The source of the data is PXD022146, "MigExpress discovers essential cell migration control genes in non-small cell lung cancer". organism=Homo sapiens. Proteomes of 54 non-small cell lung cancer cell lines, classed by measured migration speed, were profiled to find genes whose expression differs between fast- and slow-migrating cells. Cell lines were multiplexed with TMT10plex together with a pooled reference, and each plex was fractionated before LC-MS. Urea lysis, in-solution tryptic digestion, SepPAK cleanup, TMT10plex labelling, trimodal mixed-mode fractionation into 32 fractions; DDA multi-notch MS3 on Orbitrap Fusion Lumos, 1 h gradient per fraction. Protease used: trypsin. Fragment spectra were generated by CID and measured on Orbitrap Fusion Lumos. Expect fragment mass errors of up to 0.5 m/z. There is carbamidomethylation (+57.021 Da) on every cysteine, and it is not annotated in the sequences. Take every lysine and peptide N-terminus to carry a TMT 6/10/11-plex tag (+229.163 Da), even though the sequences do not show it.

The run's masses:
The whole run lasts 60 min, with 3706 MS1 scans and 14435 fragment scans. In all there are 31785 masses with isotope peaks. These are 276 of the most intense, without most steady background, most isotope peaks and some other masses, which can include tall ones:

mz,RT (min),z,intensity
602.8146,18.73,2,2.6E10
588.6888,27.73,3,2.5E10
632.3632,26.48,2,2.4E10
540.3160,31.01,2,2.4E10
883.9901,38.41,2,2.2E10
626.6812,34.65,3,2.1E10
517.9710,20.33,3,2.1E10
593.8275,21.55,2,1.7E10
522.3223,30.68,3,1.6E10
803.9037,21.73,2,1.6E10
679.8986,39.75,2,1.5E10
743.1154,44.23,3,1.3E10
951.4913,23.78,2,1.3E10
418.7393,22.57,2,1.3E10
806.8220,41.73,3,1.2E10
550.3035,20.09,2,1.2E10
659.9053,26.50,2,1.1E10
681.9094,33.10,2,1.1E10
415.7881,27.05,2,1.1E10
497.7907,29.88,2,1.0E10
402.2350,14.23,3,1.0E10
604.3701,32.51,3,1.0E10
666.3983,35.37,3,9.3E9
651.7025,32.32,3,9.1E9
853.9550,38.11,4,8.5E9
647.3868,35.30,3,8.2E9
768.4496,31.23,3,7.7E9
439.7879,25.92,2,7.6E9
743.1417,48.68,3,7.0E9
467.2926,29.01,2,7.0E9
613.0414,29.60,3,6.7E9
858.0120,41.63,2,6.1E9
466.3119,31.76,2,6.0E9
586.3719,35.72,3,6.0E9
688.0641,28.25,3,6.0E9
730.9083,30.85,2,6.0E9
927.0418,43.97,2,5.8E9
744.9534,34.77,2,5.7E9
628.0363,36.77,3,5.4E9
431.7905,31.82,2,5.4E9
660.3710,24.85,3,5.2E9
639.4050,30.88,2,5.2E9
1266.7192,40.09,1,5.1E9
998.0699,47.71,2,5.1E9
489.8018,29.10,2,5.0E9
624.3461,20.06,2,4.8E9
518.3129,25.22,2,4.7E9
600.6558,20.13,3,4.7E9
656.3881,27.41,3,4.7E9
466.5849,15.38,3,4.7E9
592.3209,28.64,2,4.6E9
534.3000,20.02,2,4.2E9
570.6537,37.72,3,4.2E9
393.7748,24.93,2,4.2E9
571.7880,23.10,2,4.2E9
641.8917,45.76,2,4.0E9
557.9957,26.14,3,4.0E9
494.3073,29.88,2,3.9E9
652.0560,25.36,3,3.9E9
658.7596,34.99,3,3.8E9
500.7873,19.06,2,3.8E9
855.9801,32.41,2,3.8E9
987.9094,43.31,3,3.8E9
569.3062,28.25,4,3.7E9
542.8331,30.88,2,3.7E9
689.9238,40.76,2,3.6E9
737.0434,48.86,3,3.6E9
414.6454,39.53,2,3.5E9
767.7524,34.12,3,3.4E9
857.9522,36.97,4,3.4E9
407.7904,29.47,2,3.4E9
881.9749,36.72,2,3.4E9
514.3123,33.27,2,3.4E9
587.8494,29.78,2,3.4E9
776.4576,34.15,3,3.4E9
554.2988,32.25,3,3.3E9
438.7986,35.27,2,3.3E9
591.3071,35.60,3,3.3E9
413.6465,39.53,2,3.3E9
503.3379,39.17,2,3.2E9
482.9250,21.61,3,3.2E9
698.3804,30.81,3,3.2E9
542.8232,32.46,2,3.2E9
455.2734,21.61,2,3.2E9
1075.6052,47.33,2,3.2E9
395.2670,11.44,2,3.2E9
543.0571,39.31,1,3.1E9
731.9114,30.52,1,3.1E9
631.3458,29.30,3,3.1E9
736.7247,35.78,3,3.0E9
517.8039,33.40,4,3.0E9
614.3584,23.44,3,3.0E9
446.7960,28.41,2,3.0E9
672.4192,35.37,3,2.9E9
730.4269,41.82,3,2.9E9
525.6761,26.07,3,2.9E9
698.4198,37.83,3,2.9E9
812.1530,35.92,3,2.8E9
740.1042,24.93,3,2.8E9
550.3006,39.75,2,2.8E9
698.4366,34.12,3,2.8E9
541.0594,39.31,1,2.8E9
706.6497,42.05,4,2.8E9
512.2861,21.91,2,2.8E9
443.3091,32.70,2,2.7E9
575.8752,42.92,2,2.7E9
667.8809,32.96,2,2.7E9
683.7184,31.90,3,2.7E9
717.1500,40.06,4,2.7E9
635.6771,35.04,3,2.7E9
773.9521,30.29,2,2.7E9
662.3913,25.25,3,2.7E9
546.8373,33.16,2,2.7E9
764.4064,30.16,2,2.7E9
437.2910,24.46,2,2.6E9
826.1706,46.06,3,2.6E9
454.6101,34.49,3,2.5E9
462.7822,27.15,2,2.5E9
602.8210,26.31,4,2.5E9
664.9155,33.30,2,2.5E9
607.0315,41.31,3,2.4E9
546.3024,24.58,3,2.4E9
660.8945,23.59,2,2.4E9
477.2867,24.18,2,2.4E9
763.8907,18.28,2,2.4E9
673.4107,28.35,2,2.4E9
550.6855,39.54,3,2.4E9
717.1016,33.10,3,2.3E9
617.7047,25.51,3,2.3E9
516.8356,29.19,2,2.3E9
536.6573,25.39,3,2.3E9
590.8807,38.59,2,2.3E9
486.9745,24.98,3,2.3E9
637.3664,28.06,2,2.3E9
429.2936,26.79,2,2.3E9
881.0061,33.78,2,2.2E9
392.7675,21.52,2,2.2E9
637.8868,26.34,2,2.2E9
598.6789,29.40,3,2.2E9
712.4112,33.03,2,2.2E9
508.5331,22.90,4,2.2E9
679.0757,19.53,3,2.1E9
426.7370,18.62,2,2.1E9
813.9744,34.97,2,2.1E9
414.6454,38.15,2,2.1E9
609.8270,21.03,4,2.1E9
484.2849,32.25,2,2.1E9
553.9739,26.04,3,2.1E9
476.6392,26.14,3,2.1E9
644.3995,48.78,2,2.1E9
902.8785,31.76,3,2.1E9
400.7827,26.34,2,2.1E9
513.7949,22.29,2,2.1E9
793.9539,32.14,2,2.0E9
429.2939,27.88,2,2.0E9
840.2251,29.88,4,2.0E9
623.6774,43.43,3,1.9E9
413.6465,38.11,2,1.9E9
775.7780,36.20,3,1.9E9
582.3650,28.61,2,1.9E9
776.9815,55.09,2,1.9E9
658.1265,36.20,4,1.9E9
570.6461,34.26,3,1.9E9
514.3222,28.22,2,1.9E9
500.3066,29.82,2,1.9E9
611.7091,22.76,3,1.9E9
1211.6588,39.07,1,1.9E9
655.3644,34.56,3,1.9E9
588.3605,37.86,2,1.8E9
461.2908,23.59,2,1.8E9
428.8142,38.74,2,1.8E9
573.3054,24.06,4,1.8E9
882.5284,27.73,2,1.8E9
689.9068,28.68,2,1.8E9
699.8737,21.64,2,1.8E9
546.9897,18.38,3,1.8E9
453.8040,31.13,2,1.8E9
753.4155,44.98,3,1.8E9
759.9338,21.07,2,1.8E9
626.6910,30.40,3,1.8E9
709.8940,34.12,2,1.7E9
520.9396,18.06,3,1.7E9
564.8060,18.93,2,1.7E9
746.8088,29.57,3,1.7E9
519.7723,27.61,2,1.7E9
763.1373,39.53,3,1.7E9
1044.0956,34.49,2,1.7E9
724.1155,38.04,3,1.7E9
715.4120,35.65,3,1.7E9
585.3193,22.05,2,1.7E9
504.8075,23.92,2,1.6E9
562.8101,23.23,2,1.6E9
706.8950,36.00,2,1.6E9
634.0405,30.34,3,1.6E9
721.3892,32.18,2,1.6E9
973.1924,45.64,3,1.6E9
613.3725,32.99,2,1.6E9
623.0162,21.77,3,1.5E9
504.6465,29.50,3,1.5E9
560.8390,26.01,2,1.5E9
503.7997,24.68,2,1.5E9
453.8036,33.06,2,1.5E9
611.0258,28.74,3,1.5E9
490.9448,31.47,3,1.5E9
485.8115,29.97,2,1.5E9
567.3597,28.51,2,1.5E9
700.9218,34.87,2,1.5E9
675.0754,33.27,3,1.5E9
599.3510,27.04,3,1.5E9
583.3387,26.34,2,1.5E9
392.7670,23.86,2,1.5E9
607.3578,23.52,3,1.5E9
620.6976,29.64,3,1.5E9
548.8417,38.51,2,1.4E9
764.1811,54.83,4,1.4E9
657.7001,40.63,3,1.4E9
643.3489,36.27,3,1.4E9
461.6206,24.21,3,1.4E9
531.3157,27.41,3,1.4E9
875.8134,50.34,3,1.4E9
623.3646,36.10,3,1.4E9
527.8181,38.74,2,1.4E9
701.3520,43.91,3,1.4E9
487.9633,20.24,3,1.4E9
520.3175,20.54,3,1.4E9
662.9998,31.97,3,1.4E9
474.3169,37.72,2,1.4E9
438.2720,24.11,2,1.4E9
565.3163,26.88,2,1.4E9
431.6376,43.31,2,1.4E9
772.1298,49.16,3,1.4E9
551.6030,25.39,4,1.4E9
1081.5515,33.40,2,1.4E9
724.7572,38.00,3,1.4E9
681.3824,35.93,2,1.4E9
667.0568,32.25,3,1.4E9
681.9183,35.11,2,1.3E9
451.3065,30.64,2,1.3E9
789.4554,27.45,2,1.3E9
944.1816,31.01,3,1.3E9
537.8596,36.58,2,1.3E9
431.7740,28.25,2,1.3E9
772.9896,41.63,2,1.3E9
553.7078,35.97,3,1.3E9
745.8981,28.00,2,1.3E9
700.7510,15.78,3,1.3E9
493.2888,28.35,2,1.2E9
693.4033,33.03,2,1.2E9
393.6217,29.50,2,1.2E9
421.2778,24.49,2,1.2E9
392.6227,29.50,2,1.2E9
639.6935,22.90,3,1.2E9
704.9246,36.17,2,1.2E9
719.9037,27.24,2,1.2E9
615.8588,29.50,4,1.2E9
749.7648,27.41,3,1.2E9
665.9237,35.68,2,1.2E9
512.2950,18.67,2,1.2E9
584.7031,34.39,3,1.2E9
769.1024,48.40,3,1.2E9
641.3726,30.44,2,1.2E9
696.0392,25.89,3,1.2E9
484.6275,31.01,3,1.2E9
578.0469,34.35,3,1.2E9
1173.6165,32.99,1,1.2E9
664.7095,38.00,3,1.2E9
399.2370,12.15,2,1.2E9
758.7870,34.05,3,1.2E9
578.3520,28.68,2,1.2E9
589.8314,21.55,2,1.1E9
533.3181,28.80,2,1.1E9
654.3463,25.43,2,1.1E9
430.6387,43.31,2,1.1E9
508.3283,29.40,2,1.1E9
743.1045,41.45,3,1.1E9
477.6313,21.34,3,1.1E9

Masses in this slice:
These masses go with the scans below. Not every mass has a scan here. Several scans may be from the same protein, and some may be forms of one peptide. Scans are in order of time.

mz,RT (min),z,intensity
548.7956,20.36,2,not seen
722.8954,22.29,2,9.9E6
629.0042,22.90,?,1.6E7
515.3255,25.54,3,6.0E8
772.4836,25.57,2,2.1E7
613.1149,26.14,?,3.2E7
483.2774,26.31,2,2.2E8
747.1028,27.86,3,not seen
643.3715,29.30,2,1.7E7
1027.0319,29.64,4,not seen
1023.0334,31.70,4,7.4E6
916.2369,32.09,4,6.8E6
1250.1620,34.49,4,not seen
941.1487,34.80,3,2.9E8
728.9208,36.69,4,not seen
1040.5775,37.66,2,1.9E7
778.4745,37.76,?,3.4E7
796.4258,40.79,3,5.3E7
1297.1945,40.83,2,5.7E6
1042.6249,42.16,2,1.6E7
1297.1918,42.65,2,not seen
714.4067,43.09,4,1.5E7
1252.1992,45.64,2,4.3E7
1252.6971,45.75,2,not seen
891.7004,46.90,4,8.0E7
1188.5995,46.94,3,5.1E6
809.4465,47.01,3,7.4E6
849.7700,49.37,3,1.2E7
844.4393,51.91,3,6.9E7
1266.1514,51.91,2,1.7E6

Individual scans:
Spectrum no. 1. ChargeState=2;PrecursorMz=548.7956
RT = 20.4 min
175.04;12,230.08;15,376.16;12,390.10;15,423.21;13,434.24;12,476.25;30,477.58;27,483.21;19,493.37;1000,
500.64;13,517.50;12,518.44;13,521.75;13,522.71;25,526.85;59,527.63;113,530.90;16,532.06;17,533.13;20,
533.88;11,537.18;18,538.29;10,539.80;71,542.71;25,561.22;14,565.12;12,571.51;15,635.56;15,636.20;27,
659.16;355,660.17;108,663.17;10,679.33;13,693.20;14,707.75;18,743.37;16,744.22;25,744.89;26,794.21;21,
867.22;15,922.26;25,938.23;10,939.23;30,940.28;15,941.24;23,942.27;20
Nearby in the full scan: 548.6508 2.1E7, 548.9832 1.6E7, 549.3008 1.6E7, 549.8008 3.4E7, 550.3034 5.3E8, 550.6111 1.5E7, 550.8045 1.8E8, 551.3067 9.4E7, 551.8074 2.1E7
Proposed peptides:
  GFMAGTQR, probability 90%
Assignments: 539.80: p-H2O++ | 636.20: b4 | 922.26: b7 | 794.21: b6

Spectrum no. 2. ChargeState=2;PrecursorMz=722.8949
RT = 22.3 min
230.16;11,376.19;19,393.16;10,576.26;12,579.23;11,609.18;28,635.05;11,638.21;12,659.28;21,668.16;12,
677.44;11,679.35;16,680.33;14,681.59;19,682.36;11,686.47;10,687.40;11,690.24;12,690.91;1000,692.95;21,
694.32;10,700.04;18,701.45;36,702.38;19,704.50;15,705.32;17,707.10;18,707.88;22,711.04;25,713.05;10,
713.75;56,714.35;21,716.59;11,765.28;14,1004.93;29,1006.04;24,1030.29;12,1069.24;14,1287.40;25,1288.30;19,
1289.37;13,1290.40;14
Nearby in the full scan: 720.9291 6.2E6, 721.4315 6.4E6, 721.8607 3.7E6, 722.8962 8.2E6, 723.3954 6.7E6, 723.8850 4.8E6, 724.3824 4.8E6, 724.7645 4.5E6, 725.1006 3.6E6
Proposed peptides:
  YSEIM[+15.9949]AEK, probability 70%
Assignments: 713.75: p-H2O++ | 609.18: b3

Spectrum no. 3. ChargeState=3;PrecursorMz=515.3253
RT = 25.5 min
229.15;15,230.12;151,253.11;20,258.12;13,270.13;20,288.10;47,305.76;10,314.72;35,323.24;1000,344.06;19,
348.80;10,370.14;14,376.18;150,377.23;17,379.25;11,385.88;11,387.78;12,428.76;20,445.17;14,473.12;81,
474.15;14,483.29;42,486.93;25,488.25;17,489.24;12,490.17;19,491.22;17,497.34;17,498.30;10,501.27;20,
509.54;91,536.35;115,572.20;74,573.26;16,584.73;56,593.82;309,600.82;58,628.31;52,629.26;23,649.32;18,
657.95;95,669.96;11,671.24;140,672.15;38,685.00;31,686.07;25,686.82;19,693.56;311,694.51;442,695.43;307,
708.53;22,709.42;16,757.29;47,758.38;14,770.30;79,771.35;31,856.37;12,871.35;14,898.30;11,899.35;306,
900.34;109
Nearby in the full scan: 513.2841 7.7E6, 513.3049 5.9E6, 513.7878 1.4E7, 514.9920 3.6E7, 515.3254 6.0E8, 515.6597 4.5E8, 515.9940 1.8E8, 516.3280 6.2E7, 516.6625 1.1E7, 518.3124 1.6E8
Proposed peptides:
  NEVVVELRK, probability 99%
Assignments: 323.24: y3++ | 899.35: b6 | 376.18: y1 | 671.24: b4 | 536.35: y7++ | 900.34: b6 isotope | 509.54: p-H2O+++ | 473.12: b2 | 770.30: b5 | 572.20: b3 | 600.82: y8++ | 584.73: b8++ | 628.31: y3-NH3 | 672.15: b4 isotope | 771.35: b5 isotope | 486.93: y6++ | 629.26: y3-NH3 isotope | 377.23: y1 isotope | 573.26: b3 isotope | 474.15: b2 isotope

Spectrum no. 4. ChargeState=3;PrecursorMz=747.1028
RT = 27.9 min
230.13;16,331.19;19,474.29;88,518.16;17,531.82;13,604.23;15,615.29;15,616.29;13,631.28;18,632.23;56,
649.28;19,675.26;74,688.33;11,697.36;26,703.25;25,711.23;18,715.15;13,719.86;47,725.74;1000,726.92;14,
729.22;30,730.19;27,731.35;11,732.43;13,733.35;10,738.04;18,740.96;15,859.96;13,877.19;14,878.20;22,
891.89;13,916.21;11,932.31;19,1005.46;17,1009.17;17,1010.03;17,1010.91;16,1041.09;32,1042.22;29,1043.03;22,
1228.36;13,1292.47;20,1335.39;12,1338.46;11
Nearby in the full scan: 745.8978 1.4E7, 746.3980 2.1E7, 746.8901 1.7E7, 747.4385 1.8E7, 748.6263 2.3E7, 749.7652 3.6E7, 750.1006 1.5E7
Proposed peptides:
  NLM[+15.9949]IETTEDTIKK, probability 90%
Assignments: 474.29: b6++ or y4++

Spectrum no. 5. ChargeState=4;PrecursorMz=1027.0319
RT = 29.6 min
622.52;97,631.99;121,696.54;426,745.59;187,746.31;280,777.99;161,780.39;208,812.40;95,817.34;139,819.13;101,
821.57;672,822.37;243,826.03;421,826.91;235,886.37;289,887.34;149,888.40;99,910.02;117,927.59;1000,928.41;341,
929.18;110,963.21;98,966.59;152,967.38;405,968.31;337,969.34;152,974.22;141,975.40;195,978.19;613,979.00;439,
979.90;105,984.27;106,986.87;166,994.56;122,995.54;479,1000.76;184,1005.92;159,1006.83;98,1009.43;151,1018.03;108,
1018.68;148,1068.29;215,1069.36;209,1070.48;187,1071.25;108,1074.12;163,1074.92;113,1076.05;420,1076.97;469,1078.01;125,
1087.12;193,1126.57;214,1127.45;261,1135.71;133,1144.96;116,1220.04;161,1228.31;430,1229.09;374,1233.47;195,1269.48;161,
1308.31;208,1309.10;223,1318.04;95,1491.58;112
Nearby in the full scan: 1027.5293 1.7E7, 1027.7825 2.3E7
Proposed peptides:
  AFQYVETHGEVCPANW[+31.9898]TPDSPTIKPSPAASK, probability 90%
Assignments: 927.59: y14++ | 821.57: y12++ | 978.19: y15++ | 1228.31: y19++ | 696.54: b10++ | 826.03: b12++ | 1076.05: b16++ | 967.38: b6 or b15++ | 886.37: y7 | 1126.57: b17++ | 1308.31: y20++ | 1087.12: y16++ | 777.99: y11++ | 887.34: y7 isotope | 631.99: b9++ | 910.02: b14++

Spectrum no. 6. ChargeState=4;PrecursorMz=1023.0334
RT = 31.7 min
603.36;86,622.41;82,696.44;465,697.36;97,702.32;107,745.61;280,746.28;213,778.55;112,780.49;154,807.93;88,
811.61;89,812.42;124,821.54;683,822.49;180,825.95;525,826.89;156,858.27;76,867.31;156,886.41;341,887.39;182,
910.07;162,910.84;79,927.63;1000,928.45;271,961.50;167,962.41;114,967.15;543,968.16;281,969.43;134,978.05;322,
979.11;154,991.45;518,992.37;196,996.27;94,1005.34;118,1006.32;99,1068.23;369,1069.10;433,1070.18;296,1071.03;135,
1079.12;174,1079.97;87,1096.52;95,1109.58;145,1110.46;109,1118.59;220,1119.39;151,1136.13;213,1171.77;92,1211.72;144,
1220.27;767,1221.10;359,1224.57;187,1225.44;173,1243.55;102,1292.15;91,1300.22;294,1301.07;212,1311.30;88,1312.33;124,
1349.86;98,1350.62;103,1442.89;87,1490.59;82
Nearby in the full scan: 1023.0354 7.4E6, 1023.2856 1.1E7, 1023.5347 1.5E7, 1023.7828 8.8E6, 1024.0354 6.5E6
Relative to scan 5, the neutral mass is about 15.99 Da lighter. Shared peaks include that scan's b10++, b12++, y7, y12++, y14++ and y15++. Shifted by that mass, divided by the ion's charge: scan 5's b17++ to 1118.59, y16++ to 1079.12, y19++ to 1220.27, y20++ to 1300.22.
Proposed peptides:
  AFQYVETHGEVCPANW[+15.9949]TPDSPTIKPSPAASK, probability 70%
Assignments: 927.63: y14++ | 1220.27: y19++ | 821.54: y12++ | 967.15: b6 or b15++ | 825.95: b12++ | 696.44: b10++ | 1068.23: b7 or b16++ | 886.41: y7 | 978.05: y15++ | 1300.22: y20++ | 745.61: b11++ | 1118.59: b17++ | 1136.13: y17++ | 1224.57: b19++ | 887.39: y7 isotope | 1079.12: y16++ | 702.32: y5 | 1243.55: y8 | 1349.86: y21++ | 1171.77: y18++ or y28+++ | 1442.89: y23++ | 603.36: b8++ | 1490.59: b11

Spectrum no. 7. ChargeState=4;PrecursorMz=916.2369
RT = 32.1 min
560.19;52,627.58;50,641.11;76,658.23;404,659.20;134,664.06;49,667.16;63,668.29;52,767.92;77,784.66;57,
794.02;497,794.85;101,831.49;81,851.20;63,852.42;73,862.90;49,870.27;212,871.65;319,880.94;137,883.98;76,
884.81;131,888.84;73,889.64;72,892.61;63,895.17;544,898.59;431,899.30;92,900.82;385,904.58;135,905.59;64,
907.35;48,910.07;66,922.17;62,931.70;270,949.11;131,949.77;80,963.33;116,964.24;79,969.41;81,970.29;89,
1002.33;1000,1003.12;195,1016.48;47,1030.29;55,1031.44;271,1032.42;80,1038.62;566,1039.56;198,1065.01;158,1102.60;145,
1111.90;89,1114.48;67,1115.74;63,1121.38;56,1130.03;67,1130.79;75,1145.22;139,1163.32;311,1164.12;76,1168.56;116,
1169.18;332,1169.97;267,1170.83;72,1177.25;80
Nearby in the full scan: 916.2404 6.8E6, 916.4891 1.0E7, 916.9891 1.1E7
Proposed peptides:
  QQSTSSDRVSQTPESLDFLKVPDQGAAGVR, probability 99%
Assignments: 1002.33: b23+++ | 1038.62: b17++ | 794.02: y13++ | 898.59: b20+++ | 658.23: y7 | 900.82: y23+++ | 1163.32: b29+++ | 931.70: b21+++ | 870.27: y9 | 1065.01: y18++ | 1102.60: b8-NH3 or y29+++ | 880.94: b14++ | 659.20: y7 isotope | 1168.56: b19++ | 963.33: b7 | 969.41: y10 | 831.49: b6-NH3 | 964.24: b7 isotope | 852.42: y9-H2O

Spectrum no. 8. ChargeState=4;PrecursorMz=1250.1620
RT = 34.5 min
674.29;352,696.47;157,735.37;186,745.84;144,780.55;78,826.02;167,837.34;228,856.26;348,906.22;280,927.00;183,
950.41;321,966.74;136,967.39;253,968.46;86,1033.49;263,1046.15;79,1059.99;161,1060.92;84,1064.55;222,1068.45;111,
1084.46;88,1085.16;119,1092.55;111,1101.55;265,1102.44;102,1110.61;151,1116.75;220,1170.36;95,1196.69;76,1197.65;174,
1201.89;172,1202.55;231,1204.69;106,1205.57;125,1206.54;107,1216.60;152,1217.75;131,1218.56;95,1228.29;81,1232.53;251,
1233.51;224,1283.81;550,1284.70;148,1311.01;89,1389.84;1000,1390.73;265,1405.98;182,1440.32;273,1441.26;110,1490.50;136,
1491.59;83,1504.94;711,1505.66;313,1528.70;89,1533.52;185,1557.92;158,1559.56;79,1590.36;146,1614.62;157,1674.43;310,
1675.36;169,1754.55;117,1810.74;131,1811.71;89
Relative to scan 5, the neutral mass is about 892.52 Da heavier. Recurring here: scan 5's b10++ and b12++. Shifted by that mass, divided by the ion's charge: scan 5's y16++ to 1533.52 (y21++ here), y19++ to 1674.43 (y24++ here), y20++ to 1754.55 (y25++ here).
Proposed peptides:
  AFQYVETHGEVCPANWTPDSPTIKPSPAASKEYFQK, probability 90%
Assignments: 1389.84: y19++ | 1283.81: y17++ or y6-NH3 | 950.41: b6-NH3 | 1674.43: y24++ | 906.22: y12++ | 1440.32: y20++ | 967.39: b6 or b15++ | 1116.75: y24+++ | 1533.52: y21++ | 927.00: y19+++ | 826.02: b12++ | 1059.99: b16++ | 696.47: b10++ | 1216.60: b19++ | 1110.61: b17++ | 1590.36: y22++ | 745.84: b11++ | 1205.57: b8 | 1754.55: y25++ | 1068.45: b7 | 1206.54: b8 isotope | 1311.01: y29+++ | 1084.46: y23+++ or y13++

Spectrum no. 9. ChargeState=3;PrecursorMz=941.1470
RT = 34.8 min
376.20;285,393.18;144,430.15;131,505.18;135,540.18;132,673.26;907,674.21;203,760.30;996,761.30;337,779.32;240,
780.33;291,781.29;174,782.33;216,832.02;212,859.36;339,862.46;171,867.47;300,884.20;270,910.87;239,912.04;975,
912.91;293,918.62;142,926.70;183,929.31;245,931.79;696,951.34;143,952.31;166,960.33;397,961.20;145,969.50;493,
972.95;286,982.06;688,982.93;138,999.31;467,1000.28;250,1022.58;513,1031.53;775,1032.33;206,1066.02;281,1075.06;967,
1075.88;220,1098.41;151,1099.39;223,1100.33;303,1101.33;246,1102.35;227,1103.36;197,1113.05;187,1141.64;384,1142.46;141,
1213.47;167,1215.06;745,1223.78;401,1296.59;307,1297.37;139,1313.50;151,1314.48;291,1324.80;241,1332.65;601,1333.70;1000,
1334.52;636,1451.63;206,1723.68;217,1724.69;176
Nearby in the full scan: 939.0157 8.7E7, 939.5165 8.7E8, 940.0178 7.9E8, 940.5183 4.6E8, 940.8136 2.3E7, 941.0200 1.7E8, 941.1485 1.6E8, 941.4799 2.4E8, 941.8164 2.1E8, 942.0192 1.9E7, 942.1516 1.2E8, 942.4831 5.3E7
Proposed peptides:
  YFGGTEDRLSCFAQTVSPAEK, probability 99%
Assignments: 760.30: y5 | 912.04: y14++ | 1075.06: b17++ | 673.26: y4 | 1031.53: b16++ | 1215.06: y20++ | 931.79: b14++ | 982.06: b15++ | 1022.58: b16-H2O++ | 969.50: y15++ | 999.31: b7 | 1223.78: b20++ | 960.33: y7 | 1141.64: y19++ | 859.36: y6 | 761.30: y5 isotope | 867.47: b13++ | 972.95: b15-H2O++ | 376.20: y1 | 1066.02: b17-H2O++ | 884.20: b6 | 1000.28: b7 isotope | 832.02: b12++ | 674.21: y4 isotope | 1113.05: y18++ | 961.20: y7 isotope | 393.18: b1 | 505.18: y2 | 540.18: b2 | 430.15: y6++

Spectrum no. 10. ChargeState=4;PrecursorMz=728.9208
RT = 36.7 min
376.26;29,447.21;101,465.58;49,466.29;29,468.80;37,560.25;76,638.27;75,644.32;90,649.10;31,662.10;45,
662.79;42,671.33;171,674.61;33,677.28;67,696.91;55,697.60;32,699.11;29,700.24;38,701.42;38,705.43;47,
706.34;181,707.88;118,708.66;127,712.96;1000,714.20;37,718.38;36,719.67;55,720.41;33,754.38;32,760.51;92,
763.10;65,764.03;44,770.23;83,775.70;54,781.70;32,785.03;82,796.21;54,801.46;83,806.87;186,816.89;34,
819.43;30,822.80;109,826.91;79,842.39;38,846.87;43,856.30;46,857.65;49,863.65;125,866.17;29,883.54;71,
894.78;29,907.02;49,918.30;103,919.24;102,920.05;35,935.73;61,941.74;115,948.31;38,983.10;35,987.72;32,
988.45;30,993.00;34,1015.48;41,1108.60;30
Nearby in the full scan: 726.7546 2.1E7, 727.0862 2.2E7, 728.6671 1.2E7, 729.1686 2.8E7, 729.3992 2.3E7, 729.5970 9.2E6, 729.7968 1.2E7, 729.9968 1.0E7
Proposed peptides:
  IIDETM[+15.9949]AQLQDLKNQHLAK, probability 99%
Assignments: 822.80: b17+++ | 447.21: y2 | 801.46: b5 | 785.03: b16+++ | 826.91: y10++ | 560.25: y3 | 883.54: y11++ | 948.31: b6 | 700.24: b4 | 983.10: y13++ | 1108.60: b15++ | 376.26: y1

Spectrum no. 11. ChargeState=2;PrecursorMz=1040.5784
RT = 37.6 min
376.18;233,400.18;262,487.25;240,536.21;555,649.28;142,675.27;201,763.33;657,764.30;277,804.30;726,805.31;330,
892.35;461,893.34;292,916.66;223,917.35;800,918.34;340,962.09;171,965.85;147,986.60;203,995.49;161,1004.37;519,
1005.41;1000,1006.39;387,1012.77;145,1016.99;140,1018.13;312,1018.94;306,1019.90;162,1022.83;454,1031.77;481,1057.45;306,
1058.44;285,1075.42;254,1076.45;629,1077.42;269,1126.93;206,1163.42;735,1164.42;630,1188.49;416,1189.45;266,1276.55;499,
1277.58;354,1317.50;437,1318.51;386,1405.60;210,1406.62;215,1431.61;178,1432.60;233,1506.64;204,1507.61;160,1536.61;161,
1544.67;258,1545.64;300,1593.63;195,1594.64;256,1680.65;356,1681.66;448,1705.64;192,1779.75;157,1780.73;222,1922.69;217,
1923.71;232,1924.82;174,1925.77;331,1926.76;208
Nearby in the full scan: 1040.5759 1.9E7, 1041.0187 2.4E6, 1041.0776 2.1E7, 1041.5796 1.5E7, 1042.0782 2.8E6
Proposed peptides:
  AVSSTELSALENICK, probability 99%
Assignments: 1005.41: y6 | 917.35: b7 | 1163.42: y8 | 804.30: b6 | 763.33: y4 | 1164.42: y8 isotope | 1076.45: y7 | 536.21: y2 | 1004.37: b8 | 1276.55: y9 | 1031.77: p-H2O++ | 892.35: y5 | 1681.66: y13 isotope | 1317.50: b11 | 1188.49: b10 | 1006.39: y6 isotope | 1318.51: b11 isotope | 1680.65: y13 | 1277.58: y9 isotope | 918.34: b7 isotope | 805.31: b6 isotope | 1057.45: b9-H2O | 1545.64: b13 isotope | 893.34: y5 isotope | 764.30: y4 isotope | 1077.42: y7 isotope | 1189.45: b10 isotope | 400.18: b2 | 1544.67: b13 | 1075.42: b9 | 487.25: b3 | 376.18: y1 | 1406.62: y10 isotope | 1405.60: y10 | 1506.64: y11 | 675.27: b5 | 1593.63: y12 | 1431.61: b12 | 1507.61: y11 isotope | 1779.75: y14 | 649.28: y3

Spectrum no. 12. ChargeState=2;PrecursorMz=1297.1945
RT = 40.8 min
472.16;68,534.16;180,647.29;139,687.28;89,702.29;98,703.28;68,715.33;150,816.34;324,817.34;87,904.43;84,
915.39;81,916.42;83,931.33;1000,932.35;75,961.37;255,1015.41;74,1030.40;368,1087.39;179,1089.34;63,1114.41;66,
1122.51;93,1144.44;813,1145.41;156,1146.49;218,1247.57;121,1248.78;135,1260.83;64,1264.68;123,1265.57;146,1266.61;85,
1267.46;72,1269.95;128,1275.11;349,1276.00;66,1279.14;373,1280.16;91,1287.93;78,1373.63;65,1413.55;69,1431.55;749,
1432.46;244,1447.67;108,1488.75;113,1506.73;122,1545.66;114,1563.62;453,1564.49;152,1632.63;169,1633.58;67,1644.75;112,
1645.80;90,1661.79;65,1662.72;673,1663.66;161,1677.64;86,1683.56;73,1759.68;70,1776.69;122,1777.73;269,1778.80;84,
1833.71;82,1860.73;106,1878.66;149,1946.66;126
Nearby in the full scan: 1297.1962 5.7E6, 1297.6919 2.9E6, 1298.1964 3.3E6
Proposed peptides:
  EIGWTDVGGW[+15.9949]TGQGGSILGTK, probability 90%
Assignments: 931.33: b6 | 1144.44: b9 | 1662.72: y15 | 1563.62: y14 | 1030.40: b7 | 816.34: b5 | 1777.73: y16 | 961.37: y8 | 1146.49: y10 | 534.16: y3 | 1087.39: b8 | 1632.63: b13 | 1663.66: y15 isotope | 1145.41: b9 isotope | 1564.49: y14 isotope | 715.33: b4 | 647.29: y4 | 1946.66: b17 | 1506.73: y13 | 1247.57: y11 | 1545.66: y14-H2O | 1644.75: y15-H2O | 1447.67: b11 | 1860.73: y17-H2O | 1645.80: y15-H2O isotope | 687.28: a4 | 817.34: b5 isotope | 1778.80: y16 isotope | 904.43: y7 | 1833.71: b16 | 1287.93: p-H2O++ | 932.35: b6 isotope | 1759.68: y16-H2O | 472.16: b2 | 1633.58: b13 isotope | 1661.79: a14 | 1089.34: y9

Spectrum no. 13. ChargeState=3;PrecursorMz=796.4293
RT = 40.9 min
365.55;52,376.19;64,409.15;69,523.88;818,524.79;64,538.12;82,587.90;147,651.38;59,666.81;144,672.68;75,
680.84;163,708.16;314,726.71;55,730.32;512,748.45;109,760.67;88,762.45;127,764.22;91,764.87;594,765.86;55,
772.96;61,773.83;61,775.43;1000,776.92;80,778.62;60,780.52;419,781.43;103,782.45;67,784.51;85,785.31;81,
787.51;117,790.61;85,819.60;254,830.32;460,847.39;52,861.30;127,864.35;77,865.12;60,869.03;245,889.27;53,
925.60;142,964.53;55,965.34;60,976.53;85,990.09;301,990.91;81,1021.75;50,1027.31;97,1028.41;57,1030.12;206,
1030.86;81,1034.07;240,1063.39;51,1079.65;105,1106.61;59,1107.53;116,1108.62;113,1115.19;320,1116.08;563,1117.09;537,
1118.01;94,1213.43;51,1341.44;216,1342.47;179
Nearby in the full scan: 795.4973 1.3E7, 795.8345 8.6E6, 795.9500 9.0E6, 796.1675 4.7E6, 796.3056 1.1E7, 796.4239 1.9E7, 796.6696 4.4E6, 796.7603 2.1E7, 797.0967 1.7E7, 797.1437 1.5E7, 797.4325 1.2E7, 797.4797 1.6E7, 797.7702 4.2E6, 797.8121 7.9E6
Proposed peptides:
  VMNKDQWYNVLEFSR, probability 99%
Assignments: 523.88: b5++ | 990.09: b12++ | 819.60: b9++ | 869.03: b10++ | 1341.44: y10 | 1030.12: y14++ | 1342.47: y10 isotope | 680.84: b7++ | 587.90: b6++ | 925.60: b11++ | 762.45: b8++ | 1107.53: b14++ | 1027.31: y8 | 790.61: p-H2O+++ | 538.12: y4 | 864.35: y7 | 409.15: y3 | 651.38: y5 | 1028.41: y8 isotope | 964.53: y13++ | 847.39: y7-NH3 | 1213.43: y9

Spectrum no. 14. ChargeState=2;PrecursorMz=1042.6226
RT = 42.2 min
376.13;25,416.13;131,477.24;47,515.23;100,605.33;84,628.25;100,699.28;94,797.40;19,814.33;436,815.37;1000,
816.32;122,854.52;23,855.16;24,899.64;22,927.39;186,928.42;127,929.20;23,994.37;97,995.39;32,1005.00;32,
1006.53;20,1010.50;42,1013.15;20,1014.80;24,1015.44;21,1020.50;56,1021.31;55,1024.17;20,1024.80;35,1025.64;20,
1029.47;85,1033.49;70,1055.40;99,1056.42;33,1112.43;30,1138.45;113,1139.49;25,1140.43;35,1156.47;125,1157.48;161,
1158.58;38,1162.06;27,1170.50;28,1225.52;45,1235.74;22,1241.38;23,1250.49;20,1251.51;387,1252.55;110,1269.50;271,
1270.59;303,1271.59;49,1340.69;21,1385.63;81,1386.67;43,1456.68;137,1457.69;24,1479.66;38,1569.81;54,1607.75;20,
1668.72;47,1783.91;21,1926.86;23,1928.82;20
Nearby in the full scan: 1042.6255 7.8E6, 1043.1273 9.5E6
Proposed peptides:
  ADVIADIQTIPIQTK, probability 99%
Assignments: 815.37: y5 | 814.33: b6 | 1251.51: b10-H2O | 1270.59: y9 | 1269.50: b10 | 927.39: b7 | 1157.48: y8 | 1456.68: y11 | 416.13: b2 | 928.42: y6 | 1156.47: b9 | 816.32: y5 isotope | 1138.45: b9-H2O | 628.25: b4 | 515.23: b3 | 1055.40: b8 | 699.28: b5 | 1029.47: y7 | 605.33: y3 | 1385.63: y10 | 1033.49: p-H2O++ | 1569.81: y12 | 1271.59: y9 isotope | 1668.72: y13 | 477.24: y2 | 1386.67: y10 isotope | 1479.66: b12 | 1158.58: y8 isotope | 1140.43: y8-NH3 | 1056.42: b8 isotope | 376.13: y1 | 1457.69: y11 isotope | 1783.91: y14 | 1607.75: b13 | 797.40: y5-H2O

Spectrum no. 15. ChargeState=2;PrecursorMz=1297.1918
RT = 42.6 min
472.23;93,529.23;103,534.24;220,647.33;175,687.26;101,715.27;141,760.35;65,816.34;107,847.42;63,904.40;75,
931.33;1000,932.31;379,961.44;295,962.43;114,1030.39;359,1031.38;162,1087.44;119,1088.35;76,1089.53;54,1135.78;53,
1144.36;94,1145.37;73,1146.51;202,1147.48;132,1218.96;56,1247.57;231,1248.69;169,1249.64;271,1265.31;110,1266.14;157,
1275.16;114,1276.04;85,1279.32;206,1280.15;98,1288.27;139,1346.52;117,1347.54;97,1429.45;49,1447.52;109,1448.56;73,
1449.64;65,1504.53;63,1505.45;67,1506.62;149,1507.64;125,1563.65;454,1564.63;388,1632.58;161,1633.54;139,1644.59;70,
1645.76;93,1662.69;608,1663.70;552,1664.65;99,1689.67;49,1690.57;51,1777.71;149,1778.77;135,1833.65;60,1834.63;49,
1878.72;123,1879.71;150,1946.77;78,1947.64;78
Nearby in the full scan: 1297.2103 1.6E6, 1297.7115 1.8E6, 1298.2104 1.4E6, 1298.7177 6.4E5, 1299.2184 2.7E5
Same precursor as scan 12, but 2 min later. The peaks in common include scan 12's y8, y9, y10, y11, y13, y14, y15 and y16.
Proposed peptides:
  EIGWTDVGGW[+15.9949]TGQGGSILGTK, probability 90%
Assignments: 931.33: b6 | 1662.69: y15 | 1663.70: y15 isotope | 1563.65: y14 | 1564.63: y14 isotope | 932.31: b6 isotope | 1030.39: b7 | 961.44: y8 | 1247.57: y11 | 534.24: y3 | 1146.51: y10 | 647.33: y4 | 1248.69: y11 isotope | 1031.38: b7 isotope | 1632.58: b13 | 1879.71: y17 isotope | 1777.71: y16 | 1506.62: y13 | 715.27: b4 | 1633.54: b13 isotope | 1288.27: p-H2O++ | 1778.77: y16 isotope | 1147.48: y10 isotope | 1507.64: y13 isotope | 1878.72: y17 | 1087.44: b8 | 1346.52: b10 | 962.43: y8 isotope | 1447.52: b11 | 816.34: b5 | 529.23: b3 | 687.26: a4 | 1347.54: b10 isotope | 1144.36: b9 | 472.23: b2 | 1645.76: y15-NH3 | 1946.77: b17 | 1947.64: b17 isotope | 1088.35: b8 isotope | 904.40: y7 | 1145.37: b9 isotope | 1448.56: b11 isotope | 1505.45: b12 isotope | 760.35: y5 | 1504.53: b12 | 847.42: y6 | 1833.65: b16 | 1089.53: y9 | 1690.57: b14 isotope | 1834.63: b16 isotope | 1689.67: b14 | 1429.45: b11-H2O

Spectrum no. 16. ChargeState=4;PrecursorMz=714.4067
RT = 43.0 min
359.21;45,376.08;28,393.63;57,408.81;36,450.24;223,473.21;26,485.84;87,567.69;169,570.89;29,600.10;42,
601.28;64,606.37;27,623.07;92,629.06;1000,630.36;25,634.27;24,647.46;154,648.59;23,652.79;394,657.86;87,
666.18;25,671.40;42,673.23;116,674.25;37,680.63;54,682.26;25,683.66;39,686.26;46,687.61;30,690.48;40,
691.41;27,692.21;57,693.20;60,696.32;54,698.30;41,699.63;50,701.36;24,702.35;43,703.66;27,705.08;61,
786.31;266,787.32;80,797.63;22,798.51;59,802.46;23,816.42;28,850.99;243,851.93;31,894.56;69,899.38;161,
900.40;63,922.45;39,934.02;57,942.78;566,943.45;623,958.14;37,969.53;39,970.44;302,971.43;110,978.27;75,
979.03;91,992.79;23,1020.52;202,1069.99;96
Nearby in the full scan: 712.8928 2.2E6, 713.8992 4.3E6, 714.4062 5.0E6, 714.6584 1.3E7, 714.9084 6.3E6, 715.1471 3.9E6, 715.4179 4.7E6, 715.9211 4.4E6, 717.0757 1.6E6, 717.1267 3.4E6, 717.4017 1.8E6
Proposed peptides:
  NTLDLIAPSPADAQHWVLGLHK, probability 99%
Assignments: 629.06: y15+++ | 943.45: y15++ | 652.79: y16+++ or b11-H2O++ | 970.44: b7 | 786.31: b5 | 850.99: y13++ | 450.24: b6++ | 567.69: y13+++ | 899.38: b6 | 673.23: b4 | 971.43: b7 isotope | 623.07: y15-H2O+++ | 979.03: y16++ | 485.84: b7++ | 787.32: b5 isotope | 894.56: y14++ | 900.40: b6 isotope | 674.25: b4 isotope | 376.08: y1 | 802.46: y12++

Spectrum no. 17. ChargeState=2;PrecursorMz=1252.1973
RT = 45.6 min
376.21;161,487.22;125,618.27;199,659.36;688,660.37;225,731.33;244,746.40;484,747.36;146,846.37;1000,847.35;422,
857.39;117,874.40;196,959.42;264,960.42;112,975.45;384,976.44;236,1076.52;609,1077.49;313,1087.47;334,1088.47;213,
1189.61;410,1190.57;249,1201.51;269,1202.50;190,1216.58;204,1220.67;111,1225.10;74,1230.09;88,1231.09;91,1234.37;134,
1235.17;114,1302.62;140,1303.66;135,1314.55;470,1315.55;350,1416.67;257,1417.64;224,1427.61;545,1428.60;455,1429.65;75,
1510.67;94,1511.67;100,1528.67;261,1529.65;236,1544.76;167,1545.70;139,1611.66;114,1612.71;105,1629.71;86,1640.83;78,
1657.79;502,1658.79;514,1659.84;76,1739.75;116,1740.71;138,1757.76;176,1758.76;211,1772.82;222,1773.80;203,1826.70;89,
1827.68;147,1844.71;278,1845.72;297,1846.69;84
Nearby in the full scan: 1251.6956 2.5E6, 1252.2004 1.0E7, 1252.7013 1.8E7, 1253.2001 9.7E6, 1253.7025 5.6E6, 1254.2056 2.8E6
Proposed peptides:
  EQMIDLQNLLTTQSPSVK, probability 99%
Assignments: 846.37: b5 | 659.36: y4 | 1076.52: y8 | 1427.61: b10 | 1658.79: y13 isotope | 1657.79: y13 | 746.40: y5 | 1314.55: b9 | 1428.60: b10 isotope | 847.35: b5 isotope | 1189.61: y9 | 975.45: y7 | 1315.55: b9 isotope | 1087.47: b7 | 1077.49: y8 isotope | 1201.51: b8 | 959.42: b6 | 1528.67: b11 | 1416.67: y11 | 1190.57: y9 isotope | 731.33: b4 | 1529.65: b11 isotope | 976.44: y7 isotope | 660.37: y4 isotope | 1417.64: y11 isotope | 1772.82: y14 | 1088.47: b7 isotope | 1758.76: b13 isotope | 1773.80: y14 isotope | 618.27: b3 | 874.40: y6 | 1202.50: b8 isotope | 1757.76: b13 | 1544.76: y12 | 376.21: y1 | 747.36: y5 isotope | 1302.62: y10 | 1545.70: y12 isotope | 1303.66: y10 isotope | 487.22: b2 | 857.39: y6-NH3 | 1739.75: b13-H2O | 960.42: b6 isotope | 1511.67: b11-NH3 | 1510.67: b11-H2O | 1629.71: b12 | 1640.83: y13-NH3

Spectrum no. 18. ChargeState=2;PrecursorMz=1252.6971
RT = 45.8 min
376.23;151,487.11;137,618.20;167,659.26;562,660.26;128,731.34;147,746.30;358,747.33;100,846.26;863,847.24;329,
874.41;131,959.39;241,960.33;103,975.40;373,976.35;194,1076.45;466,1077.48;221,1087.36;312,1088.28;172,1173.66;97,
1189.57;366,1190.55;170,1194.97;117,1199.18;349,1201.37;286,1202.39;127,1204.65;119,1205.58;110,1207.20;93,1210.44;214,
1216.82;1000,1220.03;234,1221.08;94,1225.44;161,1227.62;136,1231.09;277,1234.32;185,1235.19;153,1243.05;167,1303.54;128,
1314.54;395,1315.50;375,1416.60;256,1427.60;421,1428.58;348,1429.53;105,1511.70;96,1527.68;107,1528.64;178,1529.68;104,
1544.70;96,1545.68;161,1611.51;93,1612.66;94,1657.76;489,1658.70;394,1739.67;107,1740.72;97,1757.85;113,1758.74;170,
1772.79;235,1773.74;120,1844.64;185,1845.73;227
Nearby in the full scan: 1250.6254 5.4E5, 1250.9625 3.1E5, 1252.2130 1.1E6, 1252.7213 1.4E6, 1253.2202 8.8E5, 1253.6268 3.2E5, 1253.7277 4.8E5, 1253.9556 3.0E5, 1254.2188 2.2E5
Proposed peptides:
  EQMIDLQNLLTTQSPSVK with an M+1 precursor, probability 75%
  EQMIDLQ[+0.9840]NLLTTQSPSVK, probability 10%
Assignments under the best match: 846.26: b5 | 659.26: y4 | 1657.76: y13 | 1076.45: y8 | 1427.60: b10 | 1314.54: b9 | 1658.70: y13 isotope | 1315.50: b9 isotope | 975.40: y7 | 1189.57: y9 | 746.30: y5 | 1428.58: b10 isotope | 847.24: b5 isotope | 1087.36: b7 | 1201.37: b8 | 1416.60: y11 | 959.39: b6 | 1772.79: y14 | 1077.48: y8 isotope | 976.35: y7 isotope | 1528.64: b11 | 1088.28: b7 isotope | 1190.55: y9 isotope | 618.20: b3 | 1243.05: p-H2O++ | 376.23: y1 | 731.34: b4 | 487.11: b2 | 874.41: y6 | 660.26: y4 isotope | 1202.39: b8 isotope | 1773.74: y14 isotope | 1757.85: b13 | 1739.67: b13-H2O | 1527.68: y12-NH3 | 1529.68: b11 isotope | 960.33: b6 isotope | 747.33: y5 isotope | 1544.70: y12 | 1511.70: b11-NH3

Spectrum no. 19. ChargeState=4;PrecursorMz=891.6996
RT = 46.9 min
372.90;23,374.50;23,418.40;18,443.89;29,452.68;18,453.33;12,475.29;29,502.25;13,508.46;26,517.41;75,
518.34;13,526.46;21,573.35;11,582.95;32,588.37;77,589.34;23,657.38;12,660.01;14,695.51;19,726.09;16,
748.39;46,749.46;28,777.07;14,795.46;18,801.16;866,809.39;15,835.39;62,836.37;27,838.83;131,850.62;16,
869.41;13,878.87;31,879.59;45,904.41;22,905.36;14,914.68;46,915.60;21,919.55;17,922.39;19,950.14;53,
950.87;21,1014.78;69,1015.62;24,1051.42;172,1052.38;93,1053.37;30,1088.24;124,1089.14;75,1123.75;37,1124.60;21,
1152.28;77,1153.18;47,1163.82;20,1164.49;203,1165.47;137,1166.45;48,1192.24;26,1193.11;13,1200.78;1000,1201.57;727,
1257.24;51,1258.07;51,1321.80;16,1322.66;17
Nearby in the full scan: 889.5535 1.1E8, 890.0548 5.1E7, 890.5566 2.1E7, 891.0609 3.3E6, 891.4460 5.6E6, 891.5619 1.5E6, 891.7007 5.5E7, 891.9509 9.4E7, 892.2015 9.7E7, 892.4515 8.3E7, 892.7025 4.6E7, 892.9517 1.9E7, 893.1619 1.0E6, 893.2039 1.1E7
Proposed peptides:
  SGTICSSELPGAFEAAGFHLNEHLYNMIIR, probability 99%
Assignments: 1200.78: y21++ | 801.16: y21+++ | 1164.49: b9 | 1051.42: b8 | 1165.47: b9 isotope | 838.83: y22+++ | 1088.24: y18++ | 1052.38: b8 isotope | 588.37: b4 | 1152.28: y20++ | 835.39: b6 | 950.14: y16++ | 1257.24: y22++ | 748.39: b5 | 914.68: y15++ | 1123.75: y19++ | 475.29: b3 | 749.46: b5 isotope | 836.37: b6 isotope | 589.34: b4 isotope

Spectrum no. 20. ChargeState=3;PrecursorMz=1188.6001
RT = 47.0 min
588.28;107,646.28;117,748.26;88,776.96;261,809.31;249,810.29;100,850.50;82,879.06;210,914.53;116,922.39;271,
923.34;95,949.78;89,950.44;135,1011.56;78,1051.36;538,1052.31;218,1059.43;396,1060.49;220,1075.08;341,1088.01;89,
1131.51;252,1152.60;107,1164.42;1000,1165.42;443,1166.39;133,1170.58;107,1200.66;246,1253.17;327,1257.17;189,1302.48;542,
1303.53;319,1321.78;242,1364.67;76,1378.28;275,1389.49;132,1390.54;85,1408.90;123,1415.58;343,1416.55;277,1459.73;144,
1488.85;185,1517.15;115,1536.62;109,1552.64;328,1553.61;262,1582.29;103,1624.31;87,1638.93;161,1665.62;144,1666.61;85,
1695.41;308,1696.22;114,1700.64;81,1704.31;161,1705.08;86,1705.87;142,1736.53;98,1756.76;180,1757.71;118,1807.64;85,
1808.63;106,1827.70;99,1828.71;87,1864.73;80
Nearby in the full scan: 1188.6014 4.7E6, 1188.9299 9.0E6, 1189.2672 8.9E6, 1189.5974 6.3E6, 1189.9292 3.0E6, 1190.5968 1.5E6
Same neutral mass as scan 19, at another charge and at about the same time. The peaks in common include scan 19's b5, b8, b9, y15++, y16++, y18++, y21++ and y22++.
Proposed peptides:
  SGTICSSELPGAFEAAGFHLNEHLYNMIIR, probability 99%
Assignments: 1164.42: b9 | 1302.48: y10 | 1051.36: b8 | 1165.42: b9 isotope | 1059.43: y8 | 1415.58: y11 | 1075.08: b19++ | 1552.64: y12 | 1253.17: b22++ | 1303.53: y10 isotope | 1695.41: b29++ | 1416.55: y11 isotope | 1378.28: b24++ | 922.39: y7 | 1553.61: y12 isotope | 776.96: y12++ | 1131.51: b20++ | 809.31: y6 | 1200.66: y21++ | 1321.78: y23++ or b23++ | 1060.49: y8 isotope | 1052.31: b8 isotope | 879.06: y14++ | 1257.17: y22++ | 1488.85: y26++ | 1756.76: y14 | 1638.93: b28++ | 1665.62: b14 | 1459.73: b25++ | 950.44: y16++ | 1389.49: b12 | 1408.90: y25++ | 1757.71: y14 isotope | 646.28: y5 | 914.53: y15++ | 1517.15: b26++ | 1536.62: b13 | 588.28: b4 | 1808.63: b16 isotope | 1582.29: b27++ | 810.29: y6 isotope | 1827.70: y15 | 923.34: y7 isotope | 1088.01: y18++ | 748.26: b5 | 1624.31: y29++ | 1828.71: y15 isotope | 1390.54: b12 isotope | 1666.61: b14 isotope | 1807.64: b16 | 850.50: y13++ | 1864.73: b17 | 1011.56: b26+++

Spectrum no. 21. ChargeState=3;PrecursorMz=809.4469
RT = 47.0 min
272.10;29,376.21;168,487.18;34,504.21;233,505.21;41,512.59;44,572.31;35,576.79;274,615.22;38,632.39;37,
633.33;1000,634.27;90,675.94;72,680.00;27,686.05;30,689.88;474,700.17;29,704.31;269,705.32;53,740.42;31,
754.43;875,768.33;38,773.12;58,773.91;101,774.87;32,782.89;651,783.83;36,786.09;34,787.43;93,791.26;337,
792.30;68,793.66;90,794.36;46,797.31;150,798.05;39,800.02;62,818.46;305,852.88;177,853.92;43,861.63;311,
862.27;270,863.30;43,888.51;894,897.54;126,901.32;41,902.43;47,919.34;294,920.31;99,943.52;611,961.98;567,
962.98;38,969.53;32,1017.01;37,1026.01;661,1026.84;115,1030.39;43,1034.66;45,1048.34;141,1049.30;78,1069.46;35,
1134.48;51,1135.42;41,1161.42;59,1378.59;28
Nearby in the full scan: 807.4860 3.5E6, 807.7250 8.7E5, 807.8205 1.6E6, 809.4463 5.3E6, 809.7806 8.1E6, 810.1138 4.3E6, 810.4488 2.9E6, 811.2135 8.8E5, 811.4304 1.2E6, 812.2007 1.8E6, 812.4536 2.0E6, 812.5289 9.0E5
Proposed peptides:
  SFHIFYQLIEGASAEQK, probability 99%
Assignments: 633.33: y3 or b8++ | 888.51: b14-H2O++ | 754.43: b10++ | 1026.01: b16++ | 782.89: b11++ | 961.98: b15++ | 689.88: b9++ | 791.26: y5 | 861.63: b13++ or b5 | 818.46: b12++ | 919.34: y7 | 576.79: b7++ | 704.31: y4 | 504.21: y2 | 852.88: b13-H2O++ | 376.21: y1 | 1048.34: y8 | 897.54: b14++ | 773.91: b11-H2O++ | 920.31: y7 isotope | 1049.30: y8 isotope | 792.30: y5 isotope | 1161.42: y9 | 705.32: y4 isotope | 1134.48: b7-H2O | 902.43: y7-NH3 | 1030.39: y8-H2O | 505.21: y2 isotope | 901.32: y7-H2O | 615.22: y3-H2O | 1017.01: b16-H2O++ | 487.18: y2-NH3 | 1378.59: b9

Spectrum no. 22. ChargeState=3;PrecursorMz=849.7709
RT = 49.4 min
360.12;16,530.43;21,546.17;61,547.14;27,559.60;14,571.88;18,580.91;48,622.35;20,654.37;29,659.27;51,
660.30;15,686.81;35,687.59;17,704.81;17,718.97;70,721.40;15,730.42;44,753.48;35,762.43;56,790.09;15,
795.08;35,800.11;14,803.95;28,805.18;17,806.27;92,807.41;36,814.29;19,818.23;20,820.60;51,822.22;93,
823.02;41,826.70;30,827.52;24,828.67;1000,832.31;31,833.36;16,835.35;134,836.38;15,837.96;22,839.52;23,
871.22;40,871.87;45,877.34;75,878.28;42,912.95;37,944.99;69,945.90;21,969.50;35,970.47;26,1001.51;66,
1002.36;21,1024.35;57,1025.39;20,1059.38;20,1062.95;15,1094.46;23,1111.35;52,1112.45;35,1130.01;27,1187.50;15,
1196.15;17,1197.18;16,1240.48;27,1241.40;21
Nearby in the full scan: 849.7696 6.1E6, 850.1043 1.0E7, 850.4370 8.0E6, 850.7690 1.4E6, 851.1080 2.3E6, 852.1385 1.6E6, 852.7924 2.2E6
Proposed peptides:
  DRLSASSLTM[+15.9949]ESFAFLWAGGR, probability 99%
Assignments: 806.27: y7 | 877.34: y8 | 718.97: b11++ | 944.99: b15++ | 1001.51: b16++ | 546.17: y5 | 762.43: b12++ | 1111.35: y10 | 659.27: y6 | 878.28: y8 isotope | 871.22: b14++ | 807.41: y7 isotope | 1112.45: y10 isotope | 654.37: b10++ | 1240.48: y11 | 1130.01: b18++ | 1241.40: y11 isotope | 660.30: y6 isotope

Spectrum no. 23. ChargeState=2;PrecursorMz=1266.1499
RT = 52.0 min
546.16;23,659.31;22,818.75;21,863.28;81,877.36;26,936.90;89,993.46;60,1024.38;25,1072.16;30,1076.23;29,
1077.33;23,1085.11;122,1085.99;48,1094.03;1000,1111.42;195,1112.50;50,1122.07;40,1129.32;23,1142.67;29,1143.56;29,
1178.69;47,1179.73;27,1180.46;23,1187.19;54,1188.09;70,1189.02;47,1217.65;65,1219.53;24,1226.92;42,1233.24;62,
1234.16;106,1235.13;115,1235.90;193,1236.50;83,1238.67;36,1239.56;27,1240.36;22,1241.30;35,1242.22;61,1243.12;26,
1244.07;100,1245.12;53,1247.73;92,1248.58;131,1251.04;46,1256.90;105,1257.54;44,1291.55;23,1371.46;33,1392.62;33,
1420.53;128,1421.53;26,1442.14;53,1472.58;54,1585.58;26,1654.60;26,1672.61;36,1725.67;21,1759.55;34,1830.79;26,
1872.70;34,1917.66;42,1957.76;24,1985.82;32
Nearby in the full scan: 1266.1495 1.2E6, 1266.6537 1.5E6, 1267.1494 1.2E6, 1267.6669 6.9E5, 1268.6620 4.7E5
Relative to scan 22, the neutral mass is about 16.01 Da lighter. Shared peaks include scan 22's y5, y6, y8 and y10. Shifted by that mass, divided by the ion's charge: scan 22's b14++ to 863.28, b15++ to 936.90.
Proposed peptides:
  DRLSASSLTMESFAFLWAGGR, probability 99%
Assignments: 1094.03: y20++ | 1111.42: y10 | 1420.53: b11 | 1085.11: y20-H2O++ | 1256.90: p-H2O++ | 936.90: b15++ | 863.28: b14++ | 1472.58: y13 | 1112.50: y10 isotope | 1917.66: y18 | 1672.61: y15 | 1872.70: b15 | 1371.46: y12 | 1392.62: a11 | 1985.82: b16 | 1142.67: b9-H2O | 1585.58: y14 | 1830.79: y17 | 1421.53: b11 isotope | 877.36: y8 | 1024.38: y9 | 1291.55: b10 | 546.16: y5 | 659.31: y6 | 1725.67: b14

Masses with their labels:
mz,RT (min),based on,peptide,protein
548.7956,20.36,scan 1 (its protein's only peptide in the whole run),GFMAGTQR,ARID1B (rests on one peptide)
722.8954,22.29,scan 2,YSEIM[+15.9949]AEK (uncertain),"DNTTIP2, if the peptide is right"
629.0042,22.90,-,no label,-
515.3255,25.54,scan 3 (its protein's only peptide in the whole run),NEVVVELRK,KPNA4 (rests on one peptide)
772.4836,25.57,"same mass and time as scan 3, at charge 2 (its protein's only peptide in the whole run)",NEVVVELRK,KPNA4 (rests on one peptide)
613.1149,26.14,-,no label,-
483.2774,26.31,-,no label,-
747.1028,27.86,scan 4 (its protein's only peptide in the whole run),NLM[+15.9949]IETTEDTIKK,RBM47 (rests on one peptide)
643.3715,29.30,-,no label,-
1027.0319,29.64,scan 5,AFQYVETHGEVCPANW[+31.9898]TPDSPTIKPSPAASK,PRDX3
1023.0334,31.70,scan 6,AFQYVETHGEVCPANW[+15.9949]TPDSPTIKPSPAASK (uncertain),"PRDX3, if the peptide is right"
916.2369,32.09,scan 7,QQSTSSDRVSQTPESLDFLKVPDQGAAGVR,MYO1E
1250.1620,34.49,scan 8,AFQYVETHGEVCPANWTPDSPTIKPSPAASKEYFQK,PRDX3
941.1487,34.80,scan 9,YFGGTEDRLSCFAQTVSPAEK,FSCN1
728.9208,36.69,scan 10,IIDETM[+15.9949]AQLQDLKNQHLAK,SMC1A
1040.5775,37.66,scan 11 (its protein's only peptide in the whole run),AVSSTELSALENICK,TARS3 (rests on one peptide)
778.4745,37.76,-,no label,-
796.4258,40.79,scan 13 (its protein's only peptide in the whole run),VMNKDQWYNVLEFSR,DCUN1D5 (rests on one peptide)
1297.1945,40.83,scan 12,EIGWTDVGGW[+15.9949]TGQGGSILGTK,PFKP
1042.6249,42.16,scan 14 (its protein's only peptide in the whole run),ADVIADIQTIPIQTK,PRR14L (rests on one peptide)
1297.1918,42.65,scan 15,EIGWTDVGGW[+15.9949]TGQGGSILGTK,PFKP
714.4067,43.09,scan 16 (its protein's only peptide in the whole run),NTLDLIAPSPADAQHWVLGLHK,PLCD1 (rests on one peptide)
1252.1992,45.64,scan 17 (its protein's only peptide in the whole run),EQMIDLQNLLTTQSPSVK,UTP14A (rests on one peptide)
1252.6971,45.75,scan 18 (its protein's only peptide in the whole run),EQMIDLQNLLTTQSPSVK with an M+1 precursor (modification uncertain),UTP14A (rests on one peptide)
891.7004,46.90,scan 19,SGTICSSELPGAFEAAGFHLNEHLYNMIIR,CAPNS1
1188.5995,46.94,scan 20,SGTICSSELPGAFEAAGFHLNEHLYNMIIR,CAPNS1
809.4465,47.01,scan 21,SFHIFYQLIEGASAEQK,MYO1E
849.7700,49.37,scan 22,DRLSASSLTM[+15.9949]ESFAFLWAGGR,HNRNPU
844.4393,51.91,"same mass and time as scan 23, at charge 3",DRLSASSLTMESFAFLWAGGR,HNRNPU
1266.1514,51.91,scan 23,DRLSASSLTMESFAFLWAGGR,HNRNPU

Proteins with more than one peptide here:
- Scans 5 and 8: 2 peptides of Thioredoxin-dependent peroxide reductase, mitochondrial (PRDX3, P30048). These scans cover residues 218-253 of its 256 residues. Scan 6 may belong here too.
- Scans 7 and 21: 2 peptides of Unconventional myosin-Ie (MYO1E, Q12965). These scans cover residues 208-224 and 1000-1029 of its 1108 residues.